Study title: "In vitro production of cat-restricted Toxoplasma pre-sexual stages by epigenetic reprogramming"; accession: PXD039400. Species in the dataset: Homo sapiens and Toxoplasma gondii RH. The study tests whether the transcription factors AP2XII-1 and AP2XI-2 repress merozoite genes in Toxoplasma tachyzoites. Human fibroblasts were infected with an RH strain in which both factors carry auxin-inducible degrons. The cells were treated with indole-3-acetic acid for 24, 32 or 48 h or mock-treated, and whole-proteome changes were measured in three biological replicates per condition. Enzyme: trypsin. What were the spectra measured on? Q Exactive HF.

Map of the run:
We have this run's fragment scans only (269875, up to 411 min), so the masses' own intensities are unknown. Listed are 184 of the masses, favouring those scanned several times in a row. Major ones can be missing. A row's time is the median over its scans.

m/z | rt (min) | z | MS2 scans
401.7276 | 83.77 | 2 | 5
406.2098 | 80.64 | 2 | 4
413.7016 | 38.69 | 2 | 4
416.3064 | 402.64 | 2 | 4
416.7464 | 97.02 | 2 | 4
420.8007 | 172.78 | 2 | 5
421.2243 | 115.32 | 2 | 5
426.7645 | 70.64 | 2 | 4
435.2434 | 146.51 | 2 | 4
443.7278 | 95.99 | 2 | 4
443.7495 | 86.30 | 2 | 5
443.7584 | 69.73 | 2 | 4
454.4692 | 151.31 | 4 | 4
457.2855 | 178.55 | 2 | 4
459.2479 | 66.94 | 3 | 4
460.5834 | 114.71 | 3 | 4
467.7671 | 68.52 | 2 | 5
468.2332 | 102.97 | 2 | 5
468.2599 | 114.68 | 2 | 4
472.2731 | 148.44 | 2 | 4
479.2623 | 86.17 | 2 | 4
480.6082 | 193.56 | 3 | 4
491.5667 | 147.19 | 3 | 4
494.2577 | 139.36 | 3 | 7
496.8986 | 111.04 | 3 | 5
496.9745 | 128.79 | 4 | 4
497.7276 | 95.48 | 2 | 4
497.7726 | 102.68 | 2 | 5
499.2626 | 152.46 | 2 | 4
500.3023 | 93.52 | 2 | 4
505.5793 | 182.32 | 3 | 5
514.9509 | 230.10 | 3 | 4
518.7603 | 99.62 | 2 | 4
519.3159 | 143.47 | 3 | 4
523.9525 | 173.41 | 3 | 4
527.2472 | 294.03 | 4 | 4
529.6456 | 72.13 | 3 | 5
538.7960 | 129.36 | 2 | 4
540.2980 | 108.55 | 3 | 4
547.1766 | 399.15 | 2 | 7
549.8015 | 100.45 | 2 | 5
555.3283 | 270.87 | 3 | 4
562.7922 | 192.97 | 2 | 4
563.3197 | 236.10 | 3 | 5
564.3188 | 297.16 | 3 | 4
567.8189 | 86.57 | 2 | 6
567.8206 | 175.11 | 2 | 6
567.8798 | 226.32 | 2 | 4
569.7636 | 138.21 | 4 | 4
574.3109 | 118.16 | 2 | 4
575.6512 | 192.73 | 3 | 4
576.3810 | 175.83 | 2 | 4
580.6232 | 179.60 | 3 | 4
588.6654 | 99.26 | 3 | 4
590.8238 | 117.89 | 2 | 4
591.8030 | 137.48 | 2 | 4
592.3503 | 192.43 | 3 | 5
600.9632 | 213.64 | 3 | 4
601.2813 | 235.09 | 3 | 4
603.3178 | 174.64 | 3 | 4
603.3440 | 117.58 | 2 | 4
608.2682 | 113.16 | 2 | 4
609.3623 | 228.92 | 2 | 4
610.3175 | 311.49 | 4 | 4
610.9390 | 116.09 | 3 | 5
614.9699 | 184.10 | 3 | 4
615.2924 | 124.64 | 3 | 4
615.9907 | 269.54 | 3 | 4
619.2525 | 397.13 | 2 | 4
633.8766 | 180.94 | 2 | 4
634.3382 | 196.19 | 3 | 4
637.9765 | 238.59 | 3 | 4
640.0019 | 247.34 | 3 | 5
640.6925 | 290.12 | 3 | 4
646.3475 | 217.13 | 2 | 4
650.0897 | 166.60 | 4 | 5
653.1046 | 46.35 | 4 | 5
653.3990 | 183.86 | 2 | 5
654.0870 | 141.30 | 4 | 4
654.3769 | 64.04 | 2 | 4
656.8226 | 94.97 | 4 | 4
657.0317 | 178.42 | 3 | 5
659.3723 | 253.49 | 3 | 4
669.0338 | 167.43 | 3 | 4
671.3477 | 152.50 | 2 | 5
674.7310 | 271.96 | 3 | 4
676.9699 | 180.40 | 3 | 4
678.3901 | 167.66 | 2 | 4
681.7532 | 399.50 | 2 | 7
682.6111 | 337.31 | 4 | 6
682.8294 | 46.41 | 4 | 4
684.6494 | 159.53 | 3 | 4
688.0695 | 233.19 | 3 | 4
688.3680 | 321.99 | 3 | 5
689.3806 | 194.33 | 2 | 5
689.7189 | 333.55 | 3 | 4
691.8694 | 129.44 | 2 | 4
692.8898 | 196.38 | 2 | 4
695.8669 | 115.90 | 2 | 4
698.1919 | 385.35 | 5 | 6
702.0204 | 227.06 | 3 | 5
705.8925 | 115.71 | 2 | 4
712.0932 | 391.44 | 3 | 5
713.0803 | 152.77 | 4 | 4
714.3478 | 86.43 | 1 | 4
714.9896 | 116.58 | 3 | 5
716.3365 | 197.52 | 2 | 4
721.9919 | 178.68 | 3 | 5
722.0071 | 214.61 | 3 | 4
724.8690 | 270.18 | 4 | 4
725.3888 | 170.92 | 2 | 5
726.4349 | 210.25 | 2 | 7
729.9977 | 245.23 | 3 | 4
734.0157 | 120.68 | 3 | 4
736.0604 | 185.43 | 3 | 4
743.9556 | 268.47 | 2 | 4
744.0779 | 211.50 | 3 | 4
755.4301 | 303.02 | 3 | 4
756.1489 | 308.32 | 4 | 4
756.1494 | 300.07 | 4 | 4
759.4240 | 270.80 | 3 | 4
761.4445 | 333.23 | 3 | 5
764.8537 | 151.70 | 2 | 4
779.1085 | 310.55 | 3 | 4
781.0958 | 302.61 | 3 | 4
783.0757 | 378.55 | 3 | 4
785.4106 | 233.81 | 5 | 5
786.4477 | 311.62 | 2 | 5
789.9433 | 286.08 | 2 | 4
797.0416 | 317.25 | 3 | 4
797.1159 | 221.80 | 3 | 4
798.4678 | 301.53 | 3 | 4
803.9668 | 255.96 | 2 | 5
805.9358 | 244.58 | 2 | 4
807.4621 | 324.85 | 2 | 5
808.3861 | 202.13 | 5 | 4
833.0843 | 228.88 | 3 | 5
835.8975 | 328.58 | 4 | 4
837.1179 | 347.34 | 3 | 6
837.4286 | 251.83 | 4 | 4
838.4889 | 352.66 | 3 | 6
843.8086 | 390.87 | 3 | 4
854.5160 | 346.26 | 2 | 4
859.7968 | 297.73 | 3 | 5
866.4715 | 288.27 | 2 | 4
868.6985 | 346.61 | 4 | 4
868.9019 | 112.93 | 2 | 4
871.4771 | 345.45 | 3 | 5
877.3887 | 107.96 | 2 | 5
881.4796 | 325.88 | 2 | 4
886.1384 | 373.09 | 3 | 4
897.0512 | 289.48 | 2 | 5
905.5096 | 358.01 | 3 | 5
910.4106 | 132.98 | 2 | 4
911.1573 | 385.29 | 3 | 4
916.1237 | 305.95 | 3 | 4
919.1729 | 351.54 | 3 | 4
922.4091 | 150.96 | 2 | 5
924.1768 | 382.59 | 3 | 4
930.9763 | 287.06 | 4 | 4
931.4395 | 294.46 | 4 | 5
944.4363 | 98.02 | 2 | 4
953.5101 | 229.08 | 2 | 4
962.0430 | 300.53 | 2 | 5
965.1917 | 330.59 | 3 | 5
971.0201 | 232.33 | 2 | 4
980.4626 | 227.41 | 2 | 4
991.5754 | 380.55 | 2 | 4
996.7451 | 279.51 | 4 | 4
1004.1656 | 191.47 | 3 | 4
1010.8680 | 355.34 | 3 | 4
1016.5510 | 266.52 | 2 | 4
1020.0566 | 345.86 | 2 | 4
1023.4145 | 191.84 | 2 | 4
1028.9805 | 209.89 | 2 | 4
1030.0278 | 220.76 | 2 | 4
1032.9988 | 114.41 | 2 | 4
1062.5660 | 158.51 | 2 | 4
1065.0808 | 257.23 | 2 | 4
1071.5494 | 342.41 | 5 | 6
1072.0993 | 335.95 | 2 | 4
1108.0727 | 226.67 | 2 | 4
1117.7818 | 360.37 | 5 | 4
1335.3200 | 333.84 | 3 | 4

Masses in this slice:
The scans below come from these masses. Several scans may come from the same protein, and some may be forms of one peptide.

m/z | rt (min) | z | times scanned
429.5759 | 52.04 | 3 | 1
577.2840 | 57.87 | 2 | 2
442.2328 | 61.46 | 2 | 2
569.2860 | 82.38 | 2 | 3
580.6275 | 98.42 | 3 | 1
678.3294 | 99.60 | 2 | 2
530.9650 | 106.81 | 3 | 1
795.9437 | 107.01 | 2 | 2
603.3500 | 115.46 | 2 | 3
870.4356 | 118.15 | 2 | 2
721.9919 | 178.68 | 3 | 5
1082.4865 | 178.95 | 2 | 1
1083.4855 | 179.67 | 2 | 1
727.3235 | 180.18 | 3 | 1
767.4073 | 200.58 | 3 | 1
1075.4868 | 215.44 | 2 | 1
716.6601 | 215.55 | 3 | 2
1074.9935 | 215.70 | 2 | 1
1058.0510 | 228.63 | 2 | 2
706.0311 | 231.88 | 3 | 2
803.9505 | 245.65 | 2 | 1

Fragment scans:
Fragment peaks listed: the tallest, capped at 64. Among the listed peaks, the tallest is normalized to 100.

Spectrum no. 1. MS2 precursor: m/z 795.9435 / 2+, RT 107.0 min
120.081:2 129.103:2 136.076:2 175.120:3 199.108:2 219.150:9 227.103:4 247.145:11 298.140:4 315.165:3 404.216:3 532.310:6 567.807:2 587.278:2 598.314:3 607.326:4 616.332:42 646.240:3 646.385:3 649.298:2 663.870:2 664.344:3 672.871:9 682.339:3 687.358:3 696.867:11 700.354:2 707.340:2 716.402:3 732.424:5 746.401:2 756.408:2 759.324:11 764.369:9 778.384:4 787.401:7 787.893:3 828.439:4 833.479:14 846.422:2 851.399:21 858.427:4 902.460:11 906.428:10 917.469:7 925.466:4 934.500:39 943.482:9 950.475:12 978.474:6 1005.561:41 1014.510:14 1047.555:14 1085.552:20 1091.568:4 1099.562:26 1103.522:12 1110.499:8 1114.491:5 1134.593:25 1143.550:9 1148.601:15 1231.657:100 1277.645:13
Peak assignments:
404.216 → y4
532.310 → y5 +K
732.424 → y7 +SL
833.479 → y8 +T
1005.561 → y10 +AT
1134.593 → y11 +E
567.807 → y11(2+)
1231.657 → y12 +P
616.332 → y12(2+)
672.871 → y13(2+) +L
247.145 → b2 +FV
129.103 → y1-18
607.326 → y12-18(2+)
663.870 → y13-18(2+)
219.150 → a2
199.108 → int. PE-28
227.103 → int. PE
298.140 → int. PEA
315.165 → int. KDA
120.081 → imm(F)
Proposed sequence: FVLPEATTSLKDAAK [0.99]

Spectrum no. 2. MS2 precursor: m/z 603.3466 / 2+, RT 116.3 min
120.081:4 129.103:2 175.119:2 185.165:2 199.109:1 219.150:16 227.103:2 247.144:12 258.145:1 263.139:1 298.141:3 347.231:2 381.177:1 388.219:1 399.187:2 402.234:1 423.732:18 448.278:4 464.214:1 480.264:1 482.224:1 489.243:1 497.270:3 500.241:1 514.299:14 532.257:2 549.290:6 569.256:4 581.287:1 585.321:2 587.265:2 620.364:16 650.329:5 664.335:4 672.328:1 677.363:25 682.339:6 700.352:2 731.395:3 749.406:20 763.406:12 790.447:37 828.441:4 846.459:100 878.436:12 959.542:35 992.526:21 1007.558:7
Compared with scan 1, the neutral mass is about 385.19 Da lighter. Recurring here: scan 1's b2. Moved by the same mass: that scan's y7 to 347.231 (y3 here), y8 to 448.278 (y4 here), y10 to 620.364 (y6 here), y11 to 749.406 (y7 here), y12 to 846.459 (y8 here).
Peak assignments:
347.231 → y3 +SLK
448.278 → y4 +T
620.364 → y6 +AT
749.406 → y7 +E
846.459 → y8 +P
423.732 → y8(2+)
959.542 → y9 +L
247.144 → b2 +FV
129.103 → y1-18
731.395 → y7-18
828.441 → y8-18
219.150 → a2
199.109 → int. PE-28
227.103 → int. PE
298.141 → int. PEA
399.187 → int. PEAT
587.265 → int. PEATTS
120.081 → imm(F)
Proposed sequence: FVLPEATTSLK [0.99]

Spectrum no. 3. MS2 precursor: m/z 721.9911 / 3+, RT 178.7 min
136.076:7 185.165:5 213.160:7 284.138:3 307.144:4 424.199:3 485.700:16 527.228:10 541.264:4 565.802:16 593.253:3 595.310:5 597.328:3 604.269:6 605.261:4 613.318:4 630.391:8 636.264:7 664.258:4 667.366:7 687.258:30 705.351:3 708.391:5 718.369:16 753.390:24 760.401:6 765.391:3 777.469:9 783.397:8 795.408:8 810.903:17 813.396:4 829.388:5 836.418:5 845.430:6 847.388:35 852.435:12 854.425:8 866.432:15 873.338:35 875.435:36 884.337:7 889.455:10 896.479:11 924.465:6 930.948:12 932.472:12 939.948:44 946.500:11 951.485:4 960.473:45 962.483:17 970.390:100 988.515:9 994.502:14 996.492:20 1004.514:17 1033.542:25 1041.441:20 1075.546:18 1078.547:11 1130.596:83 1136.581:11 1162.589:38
Peak assignments:
307.144 → y2 +C(+57.02)K
527.228 → y4 +GY
687.258 → y5 +C(+57.02)
873.338 → y6 +W
970.390 → y7 +P
485.700 → y7(2+)
1041.441 → y8 +A
605.261 → b5
847.388 → b7 +LE
424.199 → b7(2+)
960.473 → b8 +I
541.264 → b5-64
829.388 → b7-18
896.479 → b8-64
932.472 → a8
664.258 → int. PWC(+57.02)GY
136.076 → imm(Y)
Proposed sequence: DKDVM(+15.99)LEIYAPWC(+57.02)GYC(+57.02)K [0.99]

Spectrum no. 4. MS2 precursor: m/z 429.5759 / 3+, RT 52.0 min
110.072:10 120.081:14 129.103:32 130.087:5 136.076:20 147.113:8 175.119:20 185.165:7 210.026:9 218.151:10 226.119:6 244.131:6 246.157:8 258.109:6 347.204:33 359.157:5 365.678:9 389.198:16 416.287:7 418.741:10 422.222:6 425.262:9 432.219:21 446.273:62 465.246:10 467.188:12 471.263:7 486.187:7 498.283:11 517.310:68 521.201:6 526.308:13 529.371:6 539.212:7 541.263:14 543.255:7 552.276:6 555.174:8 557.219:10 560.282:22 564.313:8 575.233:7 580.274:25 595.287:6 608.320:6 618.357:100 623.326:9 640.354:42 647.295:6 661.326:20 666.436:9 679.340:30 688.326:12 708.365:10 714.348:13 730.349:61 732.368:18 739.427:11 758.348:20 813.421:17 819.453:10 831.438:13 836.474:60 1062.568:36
Peak assignments:
147.113 → y1 +K
218.151 → y2 +A
416.287 → y4 +VV
529.371 → y5 +L
666.436 → y6 +H
498.283 → y9(2+) +DVD
758.348 → b6
129.103 → y1-18
130.087 → y1-17
730.349 → a6
110.072 → imm(H)
136.076 → imm(Y)
Proposed sequence: YKDVDHLVVAK [0.90]
Probable second peptide in the scan: LVSGVVATQGEAR, charge 3, m/z 429.57; its peaks: y1 175.119, y2 246.157, y4 432.219, y5 560.282, y6 661.326, y7 732.368, y8 831.438

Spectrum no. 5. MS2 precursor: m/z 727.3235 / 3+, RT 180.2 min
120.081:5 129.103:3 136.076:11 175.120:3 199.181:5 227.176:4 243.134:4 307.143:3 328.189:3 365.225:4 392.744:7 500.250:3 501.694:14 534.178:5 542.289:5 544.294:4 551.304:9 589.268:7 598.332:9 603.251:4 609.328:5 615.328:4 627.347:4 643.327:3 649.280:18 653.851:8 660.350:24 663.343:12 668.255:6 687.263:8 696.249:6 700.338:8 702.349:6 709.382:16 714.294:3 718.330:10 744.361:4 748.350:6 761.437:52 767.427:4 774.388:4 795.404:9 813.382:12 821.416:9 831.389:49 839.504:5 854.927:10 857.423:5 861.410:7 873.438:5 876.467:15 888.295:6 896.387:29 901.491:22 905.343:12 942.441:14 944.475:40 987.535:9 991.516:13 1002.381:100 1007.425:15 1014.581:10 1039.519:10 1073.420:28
Peak assignments:
307.143 → y2 +C(+57.02)K
687.263 → y5 +C(+57.02)GY
1002.381 → y7 +PW(+31.99)
501.694 → y7(2+)
1073.420 → y8 +A
589.268 → b5
702.349 → b6 +L
831.389 → b7 +E
944.475 → b8 +I
129.103 → y1-18
888.295 → y6-17
813.382 → b7-18
696.249 → int. PW(+31.99)C(+57.02)GY
136.076 → imm(Y)
Proposed sequence: DKDVMLEIYAPW(+31.99)C(+57.02)GYC(+57.02)K [0.90]

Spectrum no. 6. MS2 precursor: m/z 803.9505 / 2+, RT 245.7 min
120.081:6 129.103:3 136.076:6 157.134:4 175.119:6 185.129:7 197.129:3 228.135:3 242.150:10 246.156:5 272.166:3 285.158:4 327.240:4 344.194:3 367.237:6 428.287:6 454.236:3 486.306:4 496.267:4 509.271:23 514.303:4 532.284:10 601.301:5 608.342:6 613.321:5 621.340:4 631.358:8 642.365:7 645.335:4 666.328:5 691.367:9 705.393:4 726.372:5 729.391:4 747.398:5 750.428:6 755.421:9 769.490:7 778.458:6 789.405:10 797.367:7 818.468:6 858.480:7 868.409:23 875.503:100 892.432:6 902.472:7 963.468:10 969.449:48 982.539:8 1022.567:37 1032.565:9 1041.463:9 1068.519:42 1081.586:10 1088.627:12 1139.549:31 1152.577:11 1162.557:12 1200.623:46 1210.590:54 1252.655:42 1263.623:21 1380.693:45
Peak assignments:
509.271 → y4
608.342 → y5 +V
778.458 → y7 +GL
875.503 → y8 +P
1022.567 → y9 +F
1252.655 → y11 +TE
185.129 → b2 +AL
242.150 → b3 +G
129.103 → y1-18
344.194 → y3-18
858.480 → y8-17
157.134 → a2
367.237 → int. PGLV
514.303 → int. PGLVF
642.365 → int. PGLVFQ
120.081 → imm(F)
Proposed sequence: ALGITEFPGLVFQSK [0.99]

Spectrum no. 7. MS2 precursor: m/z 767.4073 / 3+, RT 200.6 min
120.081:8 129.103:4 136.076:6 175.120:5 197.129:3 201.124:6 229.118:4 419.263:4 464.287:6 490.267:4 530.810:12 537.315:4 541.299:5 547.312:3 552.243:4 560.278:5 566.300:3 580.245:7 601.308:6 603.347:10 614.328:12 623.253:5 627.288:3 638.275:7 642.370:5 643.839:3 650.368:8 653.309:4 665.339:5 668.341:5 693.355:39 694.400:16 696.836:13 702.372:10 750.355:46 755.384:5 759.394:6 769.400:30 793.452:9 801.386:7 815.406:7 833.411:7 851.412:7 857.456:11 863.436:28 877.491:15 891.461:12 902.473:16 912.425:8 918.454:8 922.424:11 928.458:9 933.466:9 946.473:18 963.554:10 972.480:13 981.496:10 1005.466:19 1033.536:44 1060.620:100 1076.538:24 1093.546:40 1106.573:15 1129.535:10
Peak assignments:
419.263 → y3 +SK(+57.02)K
547.312 → y4 +Q
694.400 → y5 +F
793.452 → y6 +V
963.554 → y8 +GL
1060.620 → y9 +P
530.810 → y9(2+)
580.245 → b6
750.355 → b8 +LG
863.436 → b9 +I
1093.546 → b11 +TE
129.103 → y1-18
946.473 → b10-18
120.081 → imm(F)
Proposed sequence: GHAENALGITEFPGLVFQSK(+57.02)K [0.70]

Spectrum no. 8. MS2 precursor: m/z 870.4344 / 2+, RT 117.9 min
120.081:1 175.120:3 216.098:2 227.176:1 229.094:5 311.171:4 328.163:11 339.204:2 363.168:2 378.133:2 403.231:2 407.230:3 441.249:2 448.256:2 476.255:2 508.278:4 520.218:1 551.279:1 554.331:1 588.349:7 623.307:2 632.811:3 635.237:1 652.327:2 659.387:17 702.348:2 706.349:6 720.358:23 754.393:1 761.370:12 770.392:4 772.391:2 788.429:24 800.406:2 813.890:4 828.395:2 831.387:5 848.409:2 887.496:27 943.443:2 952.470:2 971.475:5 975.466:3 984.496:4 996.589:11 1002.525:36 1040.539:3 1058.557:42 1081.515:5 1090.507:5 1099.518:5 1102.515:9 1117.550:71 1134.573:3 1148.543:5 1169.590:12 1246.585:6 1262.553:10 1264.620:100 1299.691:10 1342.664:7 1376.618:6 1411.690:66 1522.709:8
Peak assignments:
175.120 → y1 +R
403.231 → y3 +ID
588.349 → y5 +GK
659.387 → y6 +A
788.429 → y7 +E
887.496 → y8 +V
1002.525 → y9 +D
1117.550 → y10 +D
1264.620 → y11 +F
632.811 → y11(2+)
1411.690 → y12 +F
706.349 → y12(2+)
813.890 → y14(2+) +SQ
476.255 → b4
1522.709 → y13-17
761.370 → y13-18(2+)
311.171 → b3-18
448.256 → a4
216.098 → int. SQ
363.168 → int. SQF
378.133 → int. FDD
120.081 → imm(F)
Proposed sequence: ISQFFDDVEAGKIDR [0.99]
Probable second peptide in the scan: NNVILQPLQPDTPYK, charge 2, m/z 870.47; its peaks: b2 229.094, b3 328.163, y3 407.230, b4 441.249, y4 508.278, b5 554.331, y5 623.307, y6 720.358, y9 1058.557, y11 1299.691

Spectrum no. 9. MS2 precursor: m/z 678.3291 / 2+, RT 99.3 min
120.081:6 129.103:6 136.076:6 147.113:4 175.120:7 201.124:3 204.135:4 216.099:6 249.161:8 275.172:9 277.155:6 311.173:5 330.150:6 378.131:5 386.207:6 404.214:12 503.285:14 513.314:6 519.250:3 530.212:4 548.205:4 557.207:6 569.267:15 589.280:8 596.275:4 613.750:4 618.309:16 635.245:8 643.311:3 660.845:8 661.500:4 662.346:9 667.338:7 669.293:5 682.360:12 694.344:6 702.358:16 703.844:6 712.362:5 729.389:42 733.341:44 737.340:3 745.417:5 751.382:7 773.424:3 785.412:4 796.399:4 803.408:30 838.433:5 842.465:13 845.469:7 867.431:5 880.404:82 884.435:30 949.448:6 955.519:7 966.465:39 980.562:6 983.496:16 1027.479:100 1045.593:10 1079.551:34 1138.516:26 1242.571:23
Against scan 8, this peptide measures about 384.21 Da lighter. Moved by the same mass: that scan's y5 to 204.135 (y2 here), y6 to 275.172 (y3 here), y7 to 404.214 (y4 here), y8 to 503.285 (y5 here), y9 to 618.309 (y6 here).
Peak assignments:
147.113 → y1 +K
204.135 → y2 +G
275.172 → y3 +A
404.214 → y4 +E
503.285 → y5 +V
618.309 → y6 +D
733.341 → y7 +D
880.404 → y8 +F
1027.479 → y9 +F
1242.571 → y11 +SQ
201.124 → b2 +IS
129.103 → y1-18
386.207 → y4-18
1138.516 → y10-17
569.267 → y10-18(2+)
311.173 → b3-18
216.099 → int. SQ
378.131 → int. FDD
120.081 → imm(F)
Proposed sequence: ISQFFDDVEAGK [0.99]

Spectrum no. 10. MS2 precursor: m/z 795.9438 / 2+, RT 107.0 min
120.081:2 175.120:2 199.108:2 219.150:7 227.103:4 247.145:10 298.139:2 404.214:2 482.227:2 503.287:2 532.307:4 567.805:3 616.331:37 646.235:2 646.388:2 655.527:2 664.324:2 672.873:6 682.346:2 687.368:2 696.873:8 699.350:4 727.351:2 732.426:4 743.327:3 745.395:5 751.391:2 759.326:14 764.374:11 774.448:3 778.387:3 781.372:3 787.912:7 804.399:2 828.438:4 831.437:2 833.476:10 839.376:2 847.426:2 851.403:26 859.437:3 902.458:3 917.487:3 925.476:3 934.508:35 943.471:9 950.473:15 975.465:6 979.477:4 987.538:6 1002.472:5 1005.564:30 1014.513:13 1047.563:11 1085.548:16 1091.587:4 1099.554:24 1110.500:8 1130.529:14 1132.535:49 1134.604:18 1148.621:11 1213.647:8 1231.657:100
Same precursor as scan 1 and at about the same time. Shared peaks include scan 1's y7, y8, y10, y11, y11(2+), y12, y12(2+) and y13(2+).
Peak assignments:
404.214 → y4
532.307 → y5 +K
732.426 → y7 +SL
833.476 → y8 +T
1005.564 → y10 +AT
503.287 → y10(2+)
1134.604 → y11 +E
567.805 → y11(2+)
1231.657 → y12 +P
616.331 → y12(2+)
672.873 → y13(2+) +L
247.145 → b2 +FV
687.368 → b13(2+)
917.487 → y9-17
987.538 → y10-18
1213.647 → y12-18
219.150 → a2
199.108 → int. PE-28
227.103 → int. PE
298.139 → int. PEA
120.081 → imm(F)
Proposed sequence: FVLPEATTSLKDAAK [0.99]

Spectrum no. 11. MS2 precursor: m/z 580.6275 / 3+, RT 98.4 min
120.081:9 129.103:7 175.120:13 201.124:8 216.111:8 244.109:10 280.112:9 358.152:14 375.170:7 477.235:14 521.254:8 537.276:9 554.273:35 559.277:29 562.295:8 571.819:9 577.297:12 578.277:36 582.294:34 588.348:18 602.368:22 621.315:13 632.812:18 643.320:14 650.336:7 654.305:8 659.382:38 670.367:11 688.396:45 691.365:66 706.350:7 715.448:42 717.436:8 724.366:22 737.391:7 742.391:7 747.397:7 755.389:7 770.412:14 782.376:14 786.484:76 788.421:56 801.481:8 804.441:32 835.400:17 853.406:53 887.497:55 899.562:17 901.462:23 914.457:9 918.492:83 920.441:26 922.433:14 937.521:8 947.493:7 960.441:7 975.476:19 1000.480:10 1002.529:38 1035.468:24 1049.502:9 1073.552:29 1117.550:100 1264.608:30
The same neutral mass as scan 8, in a different charge state, but 19 min earlier. Recurring here: scan 8's y6, y7, y8, y9, y10, y11, y11(2+) and y12(2+).
Peak assignments:
175.120 → y1 +R
588.348 → y5
659.382 → y6 +A
788.421 → y7 +E
887.497 → y8 +V
1002.529 → y9 +D
1117.550 → y10 +D
559.277 → y10(2+)
1264.608 → y11 +F
632.812 → y11(2+)
706.350 → y12(2+) +F
201.124 → b2 +IS
770.412 → y7-18
120.081 → imm(F)
Proposed sequence: ISQFFDDVEAGKIDR [0.99]
Probable second peptide in the scan: GWNILTNSEK, charge 2, m/z 581.30; its peaks: b2 244.109, b3 358.152, y4 477.235, y5 578.277, y6 691.365, y8 918.492

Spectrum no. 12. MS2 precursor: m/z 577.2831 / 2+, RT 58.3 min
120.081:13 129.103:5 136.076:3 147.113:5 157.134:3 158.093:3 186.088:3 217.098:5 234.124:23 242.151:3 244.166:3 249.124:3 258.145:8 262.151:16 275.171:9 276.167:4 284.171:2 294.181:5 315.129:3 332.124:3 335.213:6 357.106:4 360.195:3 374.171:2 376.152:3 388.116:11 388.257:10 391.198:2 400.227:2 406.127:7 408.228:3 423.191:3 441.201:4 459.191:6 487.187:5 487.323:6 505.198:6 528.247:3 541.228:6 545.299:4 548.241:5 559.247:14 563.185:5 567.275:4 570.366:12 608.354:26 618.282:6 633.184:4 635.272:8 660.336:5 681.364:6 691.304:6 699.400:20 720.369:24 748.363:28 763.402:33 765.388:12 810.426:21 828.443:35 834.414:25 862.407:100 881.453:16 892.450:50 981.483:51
Peak assignments:
147.113 → y1 +K
275.171 → y2 +Q
388.257 → y3 +I
487.323 → y4 +V
244.166 → y4(2+)
763.402 → y6 +EM(+15.99)
892.450 → y7 +E
129.103 → y1-18
258.145 → y2-17
570.366 → y5-64
699.400 → y6-64
828.443 → y7-64
234.124 → a2
360.195 → int. M(+15.99)VI
376.152 → int. EM(+15.99)V
388.116 → int. EEM(+15.99)-18
406.127 → int. EEM(+15.99)
505.198 → int. EEM(+15.99)V
120.081 → imm(F)
Proposed sequence: NFEEM(+15.99)VIQK [0.99]

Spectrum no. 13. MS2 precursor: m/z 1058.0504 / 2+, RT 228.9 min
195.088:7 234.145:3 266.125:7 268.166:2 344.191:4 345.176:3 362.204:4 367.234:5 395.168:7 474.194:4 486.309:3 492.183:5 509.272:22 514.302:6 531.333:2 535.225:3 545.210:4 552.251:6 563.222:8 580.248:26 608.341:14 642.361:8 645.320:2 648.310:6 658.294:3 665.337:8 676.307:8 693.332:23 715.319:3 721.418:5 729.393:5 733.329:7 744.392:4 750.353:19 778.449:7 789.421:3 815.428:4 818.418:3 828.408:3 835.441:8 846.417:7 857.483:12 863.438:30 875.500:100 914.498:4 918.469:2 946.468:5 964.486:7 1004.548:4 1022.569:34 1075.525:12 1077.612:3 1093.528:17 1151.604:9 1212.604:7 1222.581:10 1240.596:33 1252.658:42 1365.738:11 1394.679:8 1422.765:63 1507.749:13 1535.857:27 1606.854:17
Against scan 6, the neutral mass is about 508.20 Da heavier. The peaks in common include scan 6's y4, y5, y7, y8, y9 and y11. Moved by the same mass: that scan's b2 to 693.332 (b7 here), b3 to 750.353 (b8 here).
Peak assignments:
234.145 → y2 +SK
362.204 → y3 +Q
509.272 → y4 +F
608.341 → y5 +V
721.418 → y6 +L
778.449 → y7 +G
875.500 → y8 +P
1022.569 → y9 +F
1151.604 → y10 +E
1252.658 → y11 +T
1365.738 → y12 +I
1422.765 → y13 +G
1535.857 → y14 +L
195.088 → b2 +GH
266.125 → b3 +A
395.168 → b4 +E
580.248 → b6 +NA
693.332 → b7 +L
750.353 → b8 +G
863.438 → b9 +I
964.486 → b10 +T
1093.528 → b11 +E
1240.596 → b12 +F
1394.679 → b14 +PG
1507.749 → b15 +L
344.191 → y3-18
345.176 → y3-17
857.483 → y8-18
1004.548 → y9-18
492.183 → b5-17
563.222 → b6-17
676.307 → b7-17
733.329 → b8-17
846.417 → b9-17
946.468 → b10-18
1075.525 → b11-18
1222.581 → b12-18
552.251 → a6
665.337 → a7
835.441 → a9
1212.604 → a12
268.166 → int. PGL
367.234 → int. PGLV
514.302 → int. PGLVF
642.361 → int. PGLVFQ
Proposed sequence: GHAENALGITEFPGLVFQSK [0.99]

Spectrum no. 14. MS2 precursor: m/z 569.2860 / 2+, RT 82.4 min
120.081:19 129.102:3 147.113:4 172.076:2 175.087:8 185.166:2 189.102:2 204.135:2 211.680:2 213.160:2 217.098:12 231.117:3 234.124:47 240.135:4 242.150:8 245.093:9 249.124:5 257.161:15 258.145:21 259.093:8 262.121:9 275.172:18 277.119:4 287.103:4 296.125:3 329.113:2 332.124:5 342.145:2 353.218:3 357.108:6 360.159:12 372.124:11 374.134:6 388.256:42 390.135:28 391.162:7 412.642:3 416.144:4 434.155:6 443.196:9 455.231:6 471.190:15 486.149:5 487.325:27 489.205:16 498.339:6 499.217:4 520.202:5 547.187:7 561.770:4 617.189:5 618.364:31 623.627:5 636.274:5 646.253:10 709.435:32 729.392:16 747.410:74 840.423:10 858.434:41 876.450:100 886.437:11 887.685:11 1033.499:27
Against scan 12, the neutral mass is about 15.99 Da lighter. Shared peaks include scan 12's y1, y2, y3 and y4. Shifted by that mass: scan 12's y6 to 747.410, y7 to 876.450.
Peak assignments:
147.113 → y1 +K
275.172 → y2 +Q
388.256 → y3 +I
487.325 → y4 +V
618.364 → y5 +M
747.410 → y6 +E
876.450 → y7 +E
262.121 → b2 +NF
391.162 → b3 +E
520.202 → b4 +E
129.102 → y1-18
257.161 → y2-18
258.145 → y2-17
729.392 → y6-18
858.434 → y7-18
245.093 → b2-17
374.134 → b3-17
234.124 → a2
185.166 → int. VI-28
213.160 → int. VI
231.117 → int. MV
242.150 → int. IQ
249.124 → int. FE-28
259.093 → int. EE
277.119 → int. FE
360.159 → int. EMV
372.124 → int. EEM-18
390.135 → int. EEM
489.205 → int. EEMV
120.081 → imm(F)
Proposed sequence: NFEEMVIQK [0.99]

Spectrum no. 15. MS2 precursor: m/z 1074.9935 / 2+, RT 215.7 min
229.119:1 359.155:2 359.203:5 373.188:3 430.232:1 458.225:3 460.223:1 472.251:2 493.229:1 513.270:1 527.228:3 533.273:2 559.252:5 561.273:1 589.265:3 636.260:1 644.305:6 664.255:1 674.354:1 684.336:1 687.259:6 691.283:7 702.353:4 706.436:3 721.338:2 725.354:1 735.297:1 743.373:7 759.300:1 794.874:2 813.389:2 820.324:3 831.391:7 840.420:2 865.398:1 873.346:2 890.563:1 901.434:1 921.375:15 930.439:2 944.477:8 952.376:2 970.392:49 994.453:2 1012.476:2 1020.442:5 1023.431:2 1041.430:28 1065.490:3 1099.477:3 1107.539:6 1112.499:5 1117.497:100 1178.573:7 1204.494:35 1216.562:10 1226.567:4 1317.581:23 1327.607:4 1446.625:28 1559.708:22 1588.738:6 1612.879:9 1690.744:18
Peak assignments:
527.228 → y4
687.259 → y5 +C(+57.02)
873.346 → y6 +W
970.392 → y7 +P
1041.430 → y8 +A
1204.494 → y9 +Y
1317.581 → y10 +I
1446.625 → y11 +E
1559.708 → y12 +L
1690.744 → y13 +M
359.155 → b3 +DKD
458.225 → b4 +V
589.265 → b5 +M
702.353 → b6 +L
831.391 → b7 +E
944.477 → b8 +I
1107.539 → b9 +Y
1178.573 → b10 +A
684.336 → b6-18
813.389 → b7-18
430.232 → a4
561.273 → a5
674.354 → a6
1065.490 → prec-18(2+)
664.255 → int. PWC(+57.02)GY
Proposed sequence: DKDVMLEIYAPWC(+57.02)GYC(+57.02)K via the M+1 peak [0.99]

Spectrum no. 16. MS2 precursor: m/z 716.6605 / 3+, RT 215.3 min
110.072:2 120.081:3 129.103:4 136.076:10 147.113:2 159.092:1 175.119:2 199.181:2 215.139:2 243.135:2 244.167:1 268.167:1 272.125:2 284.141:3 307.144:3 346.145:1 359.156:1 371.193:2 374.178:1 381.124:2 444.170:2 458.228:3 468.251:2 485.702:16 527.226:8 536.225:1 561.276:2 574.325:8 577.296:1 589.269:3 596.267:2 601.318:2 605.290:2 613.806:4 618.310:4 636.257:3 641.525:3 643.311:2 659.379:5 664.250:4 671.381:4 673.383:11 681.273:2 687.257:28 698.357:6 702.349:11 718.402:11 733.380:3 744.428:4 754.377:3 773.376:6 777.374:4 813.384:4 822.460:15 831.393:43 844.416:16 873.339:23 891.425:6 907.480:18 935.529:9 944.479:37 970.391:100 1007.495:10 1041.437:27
Compared with scan 3, the neutral mass is about 15.99 Da lighter. Shared peaks include scan 3's y2, y4, y5, y6, y7, y7(2+) and y8. Shifted by that mass: scan 3's b5 to 589.269, b7 to 831.393, b8 to 944.479.
Peak assignments:
147.113 → y1 +K
307.144 → y2 +C(+57.02)
527.226 → y4 +GY
687.257 → y5 +C(+57.02)
873.339 → y6 +W
970.391 → y7 +P
485.702 → y7(2+)
1041.437 → y8 +A
359.156 → b3 +DKD
458.228 → b4 +V
589.269 → b5 +M
702.349 → b6 +L
831.393 → b7 +E
944.479 → b8 +I
129.103 → y1-18
813.384 → b7-18
215.139 → int. LE-28
243.135 → int. LE
284.141 → int. PW
346.145 → int. DVM
374.178 → int. MLE
381.124 → int. C(+57.02)GY
444.170 → int. PWC(+57.02)
136.076 → imm(Y)
159.092 → imm(W)
Proposed sequence: DKDVMLEIYAPWC(+57.02)GYC(+57.02)K [0.99]

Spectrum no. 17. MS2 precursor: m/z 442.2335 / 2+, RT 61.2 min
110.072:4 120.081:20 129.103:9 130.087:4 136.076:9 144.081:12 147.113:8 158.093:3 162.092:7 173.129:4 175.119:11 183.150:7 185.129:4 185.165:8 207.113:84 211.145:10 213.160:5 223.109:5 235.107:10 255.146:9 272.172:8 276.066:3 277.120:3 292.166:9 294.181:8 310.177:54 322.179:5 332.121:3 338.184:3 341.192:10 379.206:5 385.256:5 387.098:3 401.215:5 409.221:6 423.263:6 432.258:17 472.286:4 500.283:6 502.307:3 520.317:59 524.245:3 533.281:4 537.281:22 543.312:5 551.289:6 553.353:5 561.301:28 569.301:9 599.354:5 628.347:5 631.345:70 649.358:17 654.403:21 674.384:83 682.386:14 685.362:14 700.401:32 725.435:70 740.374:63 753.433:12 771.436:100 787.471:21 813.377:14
Peak assignments:
147.113 → y1 +K
310.177 → y2 +Y
423.263 → y3 +I
520.317 → y4 +P
649.358 → y5 +E
235.107 → b2 +SF
129.103 → y1-18
130.087 → y1-17
292.166 → y2-18
502.307 → y4-18
631.345 → y5-18
207.113 → a2
120.081 → imm(F)
136.076 → imm(Y)
Proposed sequence: SFEPIYK [0.99]

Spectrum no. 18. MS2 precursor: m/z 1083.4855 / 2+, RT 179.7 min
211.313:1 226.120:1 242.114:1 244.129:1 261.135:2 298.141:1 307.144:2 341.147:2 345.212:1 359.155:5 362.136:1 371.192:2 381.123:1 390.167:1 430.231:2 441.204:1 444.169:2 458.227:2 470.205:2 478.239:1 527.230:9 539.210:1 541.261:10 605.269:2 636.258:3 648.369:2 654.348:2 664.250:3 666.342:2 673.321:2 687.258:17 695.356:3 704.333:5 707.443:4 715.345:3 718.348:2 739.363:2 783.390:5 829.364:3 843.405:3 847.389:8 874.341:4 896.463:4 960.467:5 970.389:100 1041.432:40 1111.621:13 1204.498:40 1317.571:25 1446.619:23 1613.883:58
Peak assignments:
307.144 → y2 +C(+57.02)K
470.205 → y3 +Y
527.230 → y4 +G
687.258 → y5 +C(+57.02)
970.389 → y7 +PW
1041.432 → y8 +A
1204.498 → y9 +Y
1317.571 → y10 +I
1446.619 → y11 +E
244.129 → b2 +DK
359.155 → b3 +D
458.227 → b4 +V
605.269 → b5 +M(+15.99)
718.348 → b6 +L
847.389 → b7 +E
960.467 → b8 +I
739.363 → b12(2+)
226.120 → b2-18
341.147 → b3-18
441.204 → b4-17
541.261 → b5-64
654.348 → b6-64
783.390 → b7-64
829.364 → b7-18
430.231 → a4
362.136 → int. DVM(+15.99)
381.123 → int. C(+57.02)GY
390.167 → int. M(+15.99)LE
444.169 → int. PWC(+57.02)
Proposed sequence: DKDVM(+15.99)LEIYAPWC(+57.02)GYC(+57.02)K via the M+2 peak [0.99]

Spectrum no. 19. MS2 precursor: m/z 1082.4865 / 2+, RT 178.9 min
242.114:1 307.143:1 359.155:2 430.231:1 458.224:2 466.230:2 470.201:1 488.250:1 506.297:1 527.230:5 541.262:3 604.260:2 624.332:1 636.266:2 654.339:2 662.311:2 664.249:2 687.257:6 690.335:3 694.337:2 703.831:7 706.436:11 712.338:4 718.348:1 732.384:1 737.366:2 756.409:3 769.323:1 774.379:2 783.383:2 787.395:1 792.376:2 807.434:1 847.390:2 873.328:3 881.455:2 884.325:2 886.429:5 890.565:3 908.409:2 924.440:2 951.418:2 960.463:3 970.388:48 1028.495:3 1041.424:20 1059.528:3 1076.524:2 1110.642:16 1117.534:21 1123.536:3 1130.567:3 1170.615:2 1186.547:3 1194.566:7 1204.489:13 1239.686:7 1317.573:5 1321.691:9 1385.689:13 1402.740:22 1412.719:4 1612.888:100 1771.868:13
The same neutral mass as scan 3, at another charge and at about the same time. Recurring here: scan 3's b7, b8, y2, y4, y5, y6, y7 and y8.
Peak assignments:
307.143 → y2 +C(+57.02)K
470.201 → y3 +Y
527.230 → y4 +G
687.257 → y5 +C(+57.02)
873.328 → y6 +W
970.388 → y7 +P
1041.424 → y8 +A
1204.489 → y9 +Y
1317.573 → y10 +I
359.155 → b3 +DKD
458.224 → b4 +V
718.348 → b6 +M(+15.99)L
847.390 → b7 +E
960.463 → b8 +I
1123.536 → b9 +Y
1194.566 → b10 +A
541.262 → b5-64
783.383 → b7-64
1059.528 → b9-64
1130.567 → b10-64
430.231 → a4
664.249 → int. PWC(+57.02)GY
Proposed sequence: DKDVM(+15.99)LEIYAPWC(+57.02)GYC(+57.02)K [0.99]

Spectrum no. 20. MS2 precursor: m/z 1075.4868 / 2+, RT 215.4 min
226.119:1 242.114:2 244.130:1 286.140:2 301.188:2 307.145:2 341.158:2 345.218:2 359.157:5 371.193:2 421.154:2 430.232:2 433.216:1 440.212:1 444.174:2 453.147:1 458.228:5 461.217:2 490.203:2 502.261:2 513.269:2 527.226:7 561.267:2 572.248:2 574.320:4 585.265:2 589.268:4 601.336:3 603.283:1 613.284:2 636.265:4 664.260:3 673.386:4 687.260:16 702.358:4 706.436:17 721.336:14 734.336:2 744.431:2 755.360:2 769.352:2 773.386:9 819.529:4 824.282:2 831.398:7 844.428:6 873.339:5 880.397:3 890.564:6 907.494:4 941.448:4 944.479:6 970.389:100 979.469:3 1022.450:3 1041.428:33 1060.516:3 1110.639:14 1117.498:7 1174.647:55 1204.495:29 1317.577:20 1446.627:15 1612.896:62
Peak assignments:
307.145 → y2 +C(+57.02)K
527.226 → y4 +GY
687.260 → y5 +C(+57.02)
873.339 → y6 +W
970.389 → y7 +P
1041.428 → y8 +A
1204.495 → y9 +Y
1317.577 → y10 +I
1446.627 → y11 +E
244.130 → b2 +DK
359.157 → b3 +D
458.228 → b4 +V
589.268 → b5 +M
702.358 → b6 +L
831.398 → b7 +E
944.479 → b8 +I
226.119 → b2-18
440.212 → b4-18
572.248 → b5-17
430.232 → a4
444.174 → int. PWC(+57.02)
664.260 → int. PWC(+57.02)GY
Proposed sequence: DKDVMLEIYAPWC(+57.02)GYC(+57.02)K via the M+2 peak [0.99]

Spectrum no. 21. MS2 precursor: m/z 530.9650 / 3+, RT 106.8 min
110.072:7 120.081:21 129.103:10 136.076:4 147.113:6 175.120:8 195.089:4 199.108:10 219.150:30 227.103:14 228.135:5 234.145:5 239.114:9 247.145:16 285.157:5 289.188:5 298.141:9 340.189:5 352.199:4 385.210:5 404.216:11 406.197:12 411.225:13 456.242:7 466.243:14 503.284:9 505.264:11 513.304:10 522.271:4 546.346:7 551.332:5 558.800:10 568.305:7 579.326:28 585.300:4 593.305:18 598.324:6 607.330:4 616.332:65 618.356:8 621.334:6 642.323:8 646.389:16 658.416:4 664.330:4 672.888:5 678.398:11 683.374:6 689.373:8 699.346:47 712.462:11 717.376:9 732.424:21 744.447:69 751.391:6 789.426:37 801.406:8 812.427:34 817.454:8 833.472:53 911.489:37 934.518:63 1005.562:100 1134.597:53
Same neutral mass as scan 10, in a different charge state and at about the same time. Shared peaks include that scan's b2, y4, y7, y8, y10, y10(2+), y11 and y12(2+).
Peak assignments:
147.113 → y1 +K
289.188 → y3 +AA
404.216 → y4 +D
732.424 → y7 +SLK
833.472 → y8 +T
934.518 → y9 +T
1005.562 → y10 +A
503.284 → y10(2+)
1134.597 → y11 +E
616.332 → y12(2+) +P
411.225 → y12(3+)
247.145 → b2 +FV
129.103 → y1-18
558.800 → y11-18(2+)
607.330 → y12-18(2+)
219.150 → a2
199.108 → int. PE-28
227.103 → int. PE
298.141 → int. PEA
340.189 → int. LPE
120.081 → imm(F)
Proposed sequence: FVLPEATTSLKDAAK [0.99]

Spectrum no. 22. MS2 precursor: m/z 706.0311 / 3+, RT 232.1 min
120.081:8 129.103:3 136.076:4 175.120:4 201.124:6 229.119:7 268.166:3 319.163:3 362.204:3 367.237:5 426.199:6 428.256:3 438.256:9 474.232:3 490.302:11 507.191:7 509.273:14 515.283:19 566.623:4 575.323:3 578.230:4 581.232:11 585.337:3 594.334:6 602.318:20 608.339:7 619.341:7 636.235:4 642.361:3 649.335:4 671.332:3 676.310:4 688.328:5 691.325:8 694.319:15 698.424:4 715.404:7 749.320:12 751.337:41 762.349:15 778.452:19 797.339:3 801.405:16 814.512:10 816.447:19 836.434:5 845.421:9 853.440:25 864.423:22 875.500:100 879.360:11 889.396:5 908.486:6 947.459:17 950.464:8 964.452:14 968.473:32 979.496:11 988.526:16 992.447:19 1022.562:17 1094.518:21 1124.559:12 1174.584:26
Against scan 13, the neutral mass is about 0.99 Da heavier. Shared peaks include that scan's y3, y4, y5, y7, y8 and y9. Moved by the same mass: that scan's b6 to 581.232, b7 to 694.319, b8 to 751.337, b9 to 864.423, b11 to 1094.518.
Peak assignments:
362.204 → y3 +QSK
509.273 → y4 +F
608.339 → y5 +V
778.452 → y7 +GL
875.500 → y8 +P
438.256 → y8(2+)
1022.562 → y9 +F
581.232 → b6
694.319 → b7 +L
751.337 → b8 +G
864.423 → b9 +I
1094.518 → b11 +TE
129.103 → y1-18
676.310 → b7-18
947.459 → b10-18
474.232 → b10-18(2+)
268.166 → int. PGL
367.237 → int. PGLV
642.361 → int. PGLVFQ
120.081 → imm(F)
Proposed sequence: GHAEN(+0.98)ALGITEFPGLVFQSK [0.90]

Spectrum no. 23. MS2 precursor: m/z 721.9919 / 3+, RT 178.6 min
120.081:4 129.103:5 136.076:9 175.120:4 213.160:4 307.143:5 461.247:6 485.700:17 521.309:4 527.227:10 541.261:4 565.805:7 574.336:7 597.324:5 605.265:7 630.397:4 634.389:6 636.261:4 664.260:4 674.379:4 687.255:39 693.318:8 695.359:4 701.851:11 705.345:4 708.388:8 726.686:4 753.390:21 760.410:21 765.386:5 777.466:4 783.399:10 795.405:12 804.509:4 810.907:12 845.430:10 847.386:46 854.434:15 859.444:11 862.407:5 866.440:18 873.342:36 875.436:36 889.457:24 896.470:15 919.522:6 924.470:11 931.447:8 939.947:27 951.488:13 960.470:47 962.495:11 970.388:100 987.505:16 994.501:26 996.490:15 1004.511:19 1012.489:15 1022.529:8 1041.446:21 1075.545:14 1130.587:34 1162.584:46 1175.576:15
Same precursor as scan 3 and at about the same time. Recurring here: that scan's b8, y2, y4, y5, y6, y7, y7(2+) and y8.
Peak assignments:
307.143 → y2 +C(+57.02)K
527.227 → y4 +GY
687.255 → y5 +C(+57.02)
873.342 → y6 +W
970.388 → y7 +P
485.700 → y7(2+)
1041.446 → y8 +A
605.265 → b5
847.386 → b7 +LE
960.470 → b8 +I
129.103 → y1-18
541.261 → b5-64
896.470 → b8-64
136.076 → imm(Y)
Proposed sequence: DKDVM(+15.99)LEIYAPWC(+57.02)GYC(+57.02)K [0.99]

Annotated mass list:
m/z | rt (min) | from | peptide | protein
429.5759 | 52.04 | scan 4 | YKDVDHLVVAK | Protein disulfide-isomerase (A0A0F7UU04)
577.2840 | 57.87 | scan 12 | NFEEM(+15.99)VIQK | Protein disulfide-isomerase (A0A0F7UU04)
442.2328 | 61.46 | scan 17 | SFEPIYK | Protein disulfide-isomerase (A0A0F7UU04)
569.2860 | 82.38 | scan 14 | NFEEMVIQK | Protein disulfide-isomerase (A0A0F7UU04)
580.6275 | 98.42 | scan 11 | ISQFFDDVEAGKIDR | Protein disulfide-isomerase (A0A0F7UU04)
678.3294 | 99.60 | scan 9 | ISQFFDDVEAGK | Protein disulfide-isomerase (A0A0F7UU04)
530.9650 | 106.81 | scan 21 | FVLPEATTSLKDAAK | Protein disulfide-isomerase (A0A0F7UU04)
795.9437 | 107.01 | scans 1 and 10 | FVLPEATTSLKDAAK | Protein disulfide-isomerase (A0A0F7UU04)
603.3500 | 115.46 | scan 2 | FVLPEATTSLK | Protein disulfide-isomerase (A0A0F7UU04)
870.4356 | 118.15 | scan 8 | ISQFFDDVEAGKIDR | Protein disulfide-isomerase (A0A0F7UU04)
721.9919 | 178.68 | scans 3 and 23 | DKDVM(+15.99)LEIYAPWC(+57.02)GYC(+57.02)K | Protein disulfide-isomerase (A0A0F7UU04)
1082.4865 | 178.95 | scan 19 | DKDVM(+15.99)LEIYAPWC(+57.02)GYC(+57.02)K | Protein disulfide-isomerase (A0A0F7UU04)
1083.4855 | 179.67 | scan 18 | DKDVM(+15.99)LEIYAPWC(+57.02)GYC(+57.02)K via the M+2 peak | Protein disulfide-isomerase (A0A0F7UU04)
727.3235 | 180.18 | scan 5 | DKDVMLEIYAPW(+31.99)C(+57.02)GYC(+57.02)K | Protein disulfide-isomerase (A0A0F7UU04)
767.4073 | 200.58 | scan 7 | GHAENALGITEFPGLVFQSK(+57.02)K (uncertain) | Protein disulfide-isomerase (A0A0F7UU04), if the peptide is right
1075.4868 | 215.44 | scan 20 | DKDVMLEIYAPWC(+57.02)GYC(+57.02)K via the M+2 peak | Protein disulfide-isomerase (A0A0F7UU04)
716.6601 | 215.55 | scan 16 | DKDVMLEIYAPWC(+57.02)GYC(+57.02)K | Protein disulfide-isomerase (A0A0F7UU04)
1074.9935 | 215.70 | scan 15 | DKDVMLEIYAPWC(+57.02)GYC(+57.02)K via the M+1 peak | Protein disulfide-isomerase (A0A0F7UU04)
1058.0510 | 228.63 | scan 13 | GHAENALGITEFPGLVFQSK | Protein disulfide-isomerase (A0A0F7UU04)
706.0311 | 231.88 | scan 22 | GHAEN(+0.98)ALGITEFPGLVFQSK | Protein disulfide-isomerase (A0A0F7UU04)
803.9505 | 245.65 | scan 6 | ALGITEFPGLVFQSK | Protein disulfide-isomerase (A0A0F7UU04)

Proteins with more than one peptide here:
- Scans 1, 2, 3, 4, 5, 6, 8, 9, 10, 11, 12, 13, 14, 15, 16, 17, 18, 19, 20, 21, 22 and 23: 10 peptides of Protein disulfide-isomerase (BN1205_009420, A0A0F7UU04, Toxoplasma gondii). These scans cover residues 285-304, 308-337, 359-391 and 397-407 of its 471 residues. Scan 7 may belong here too.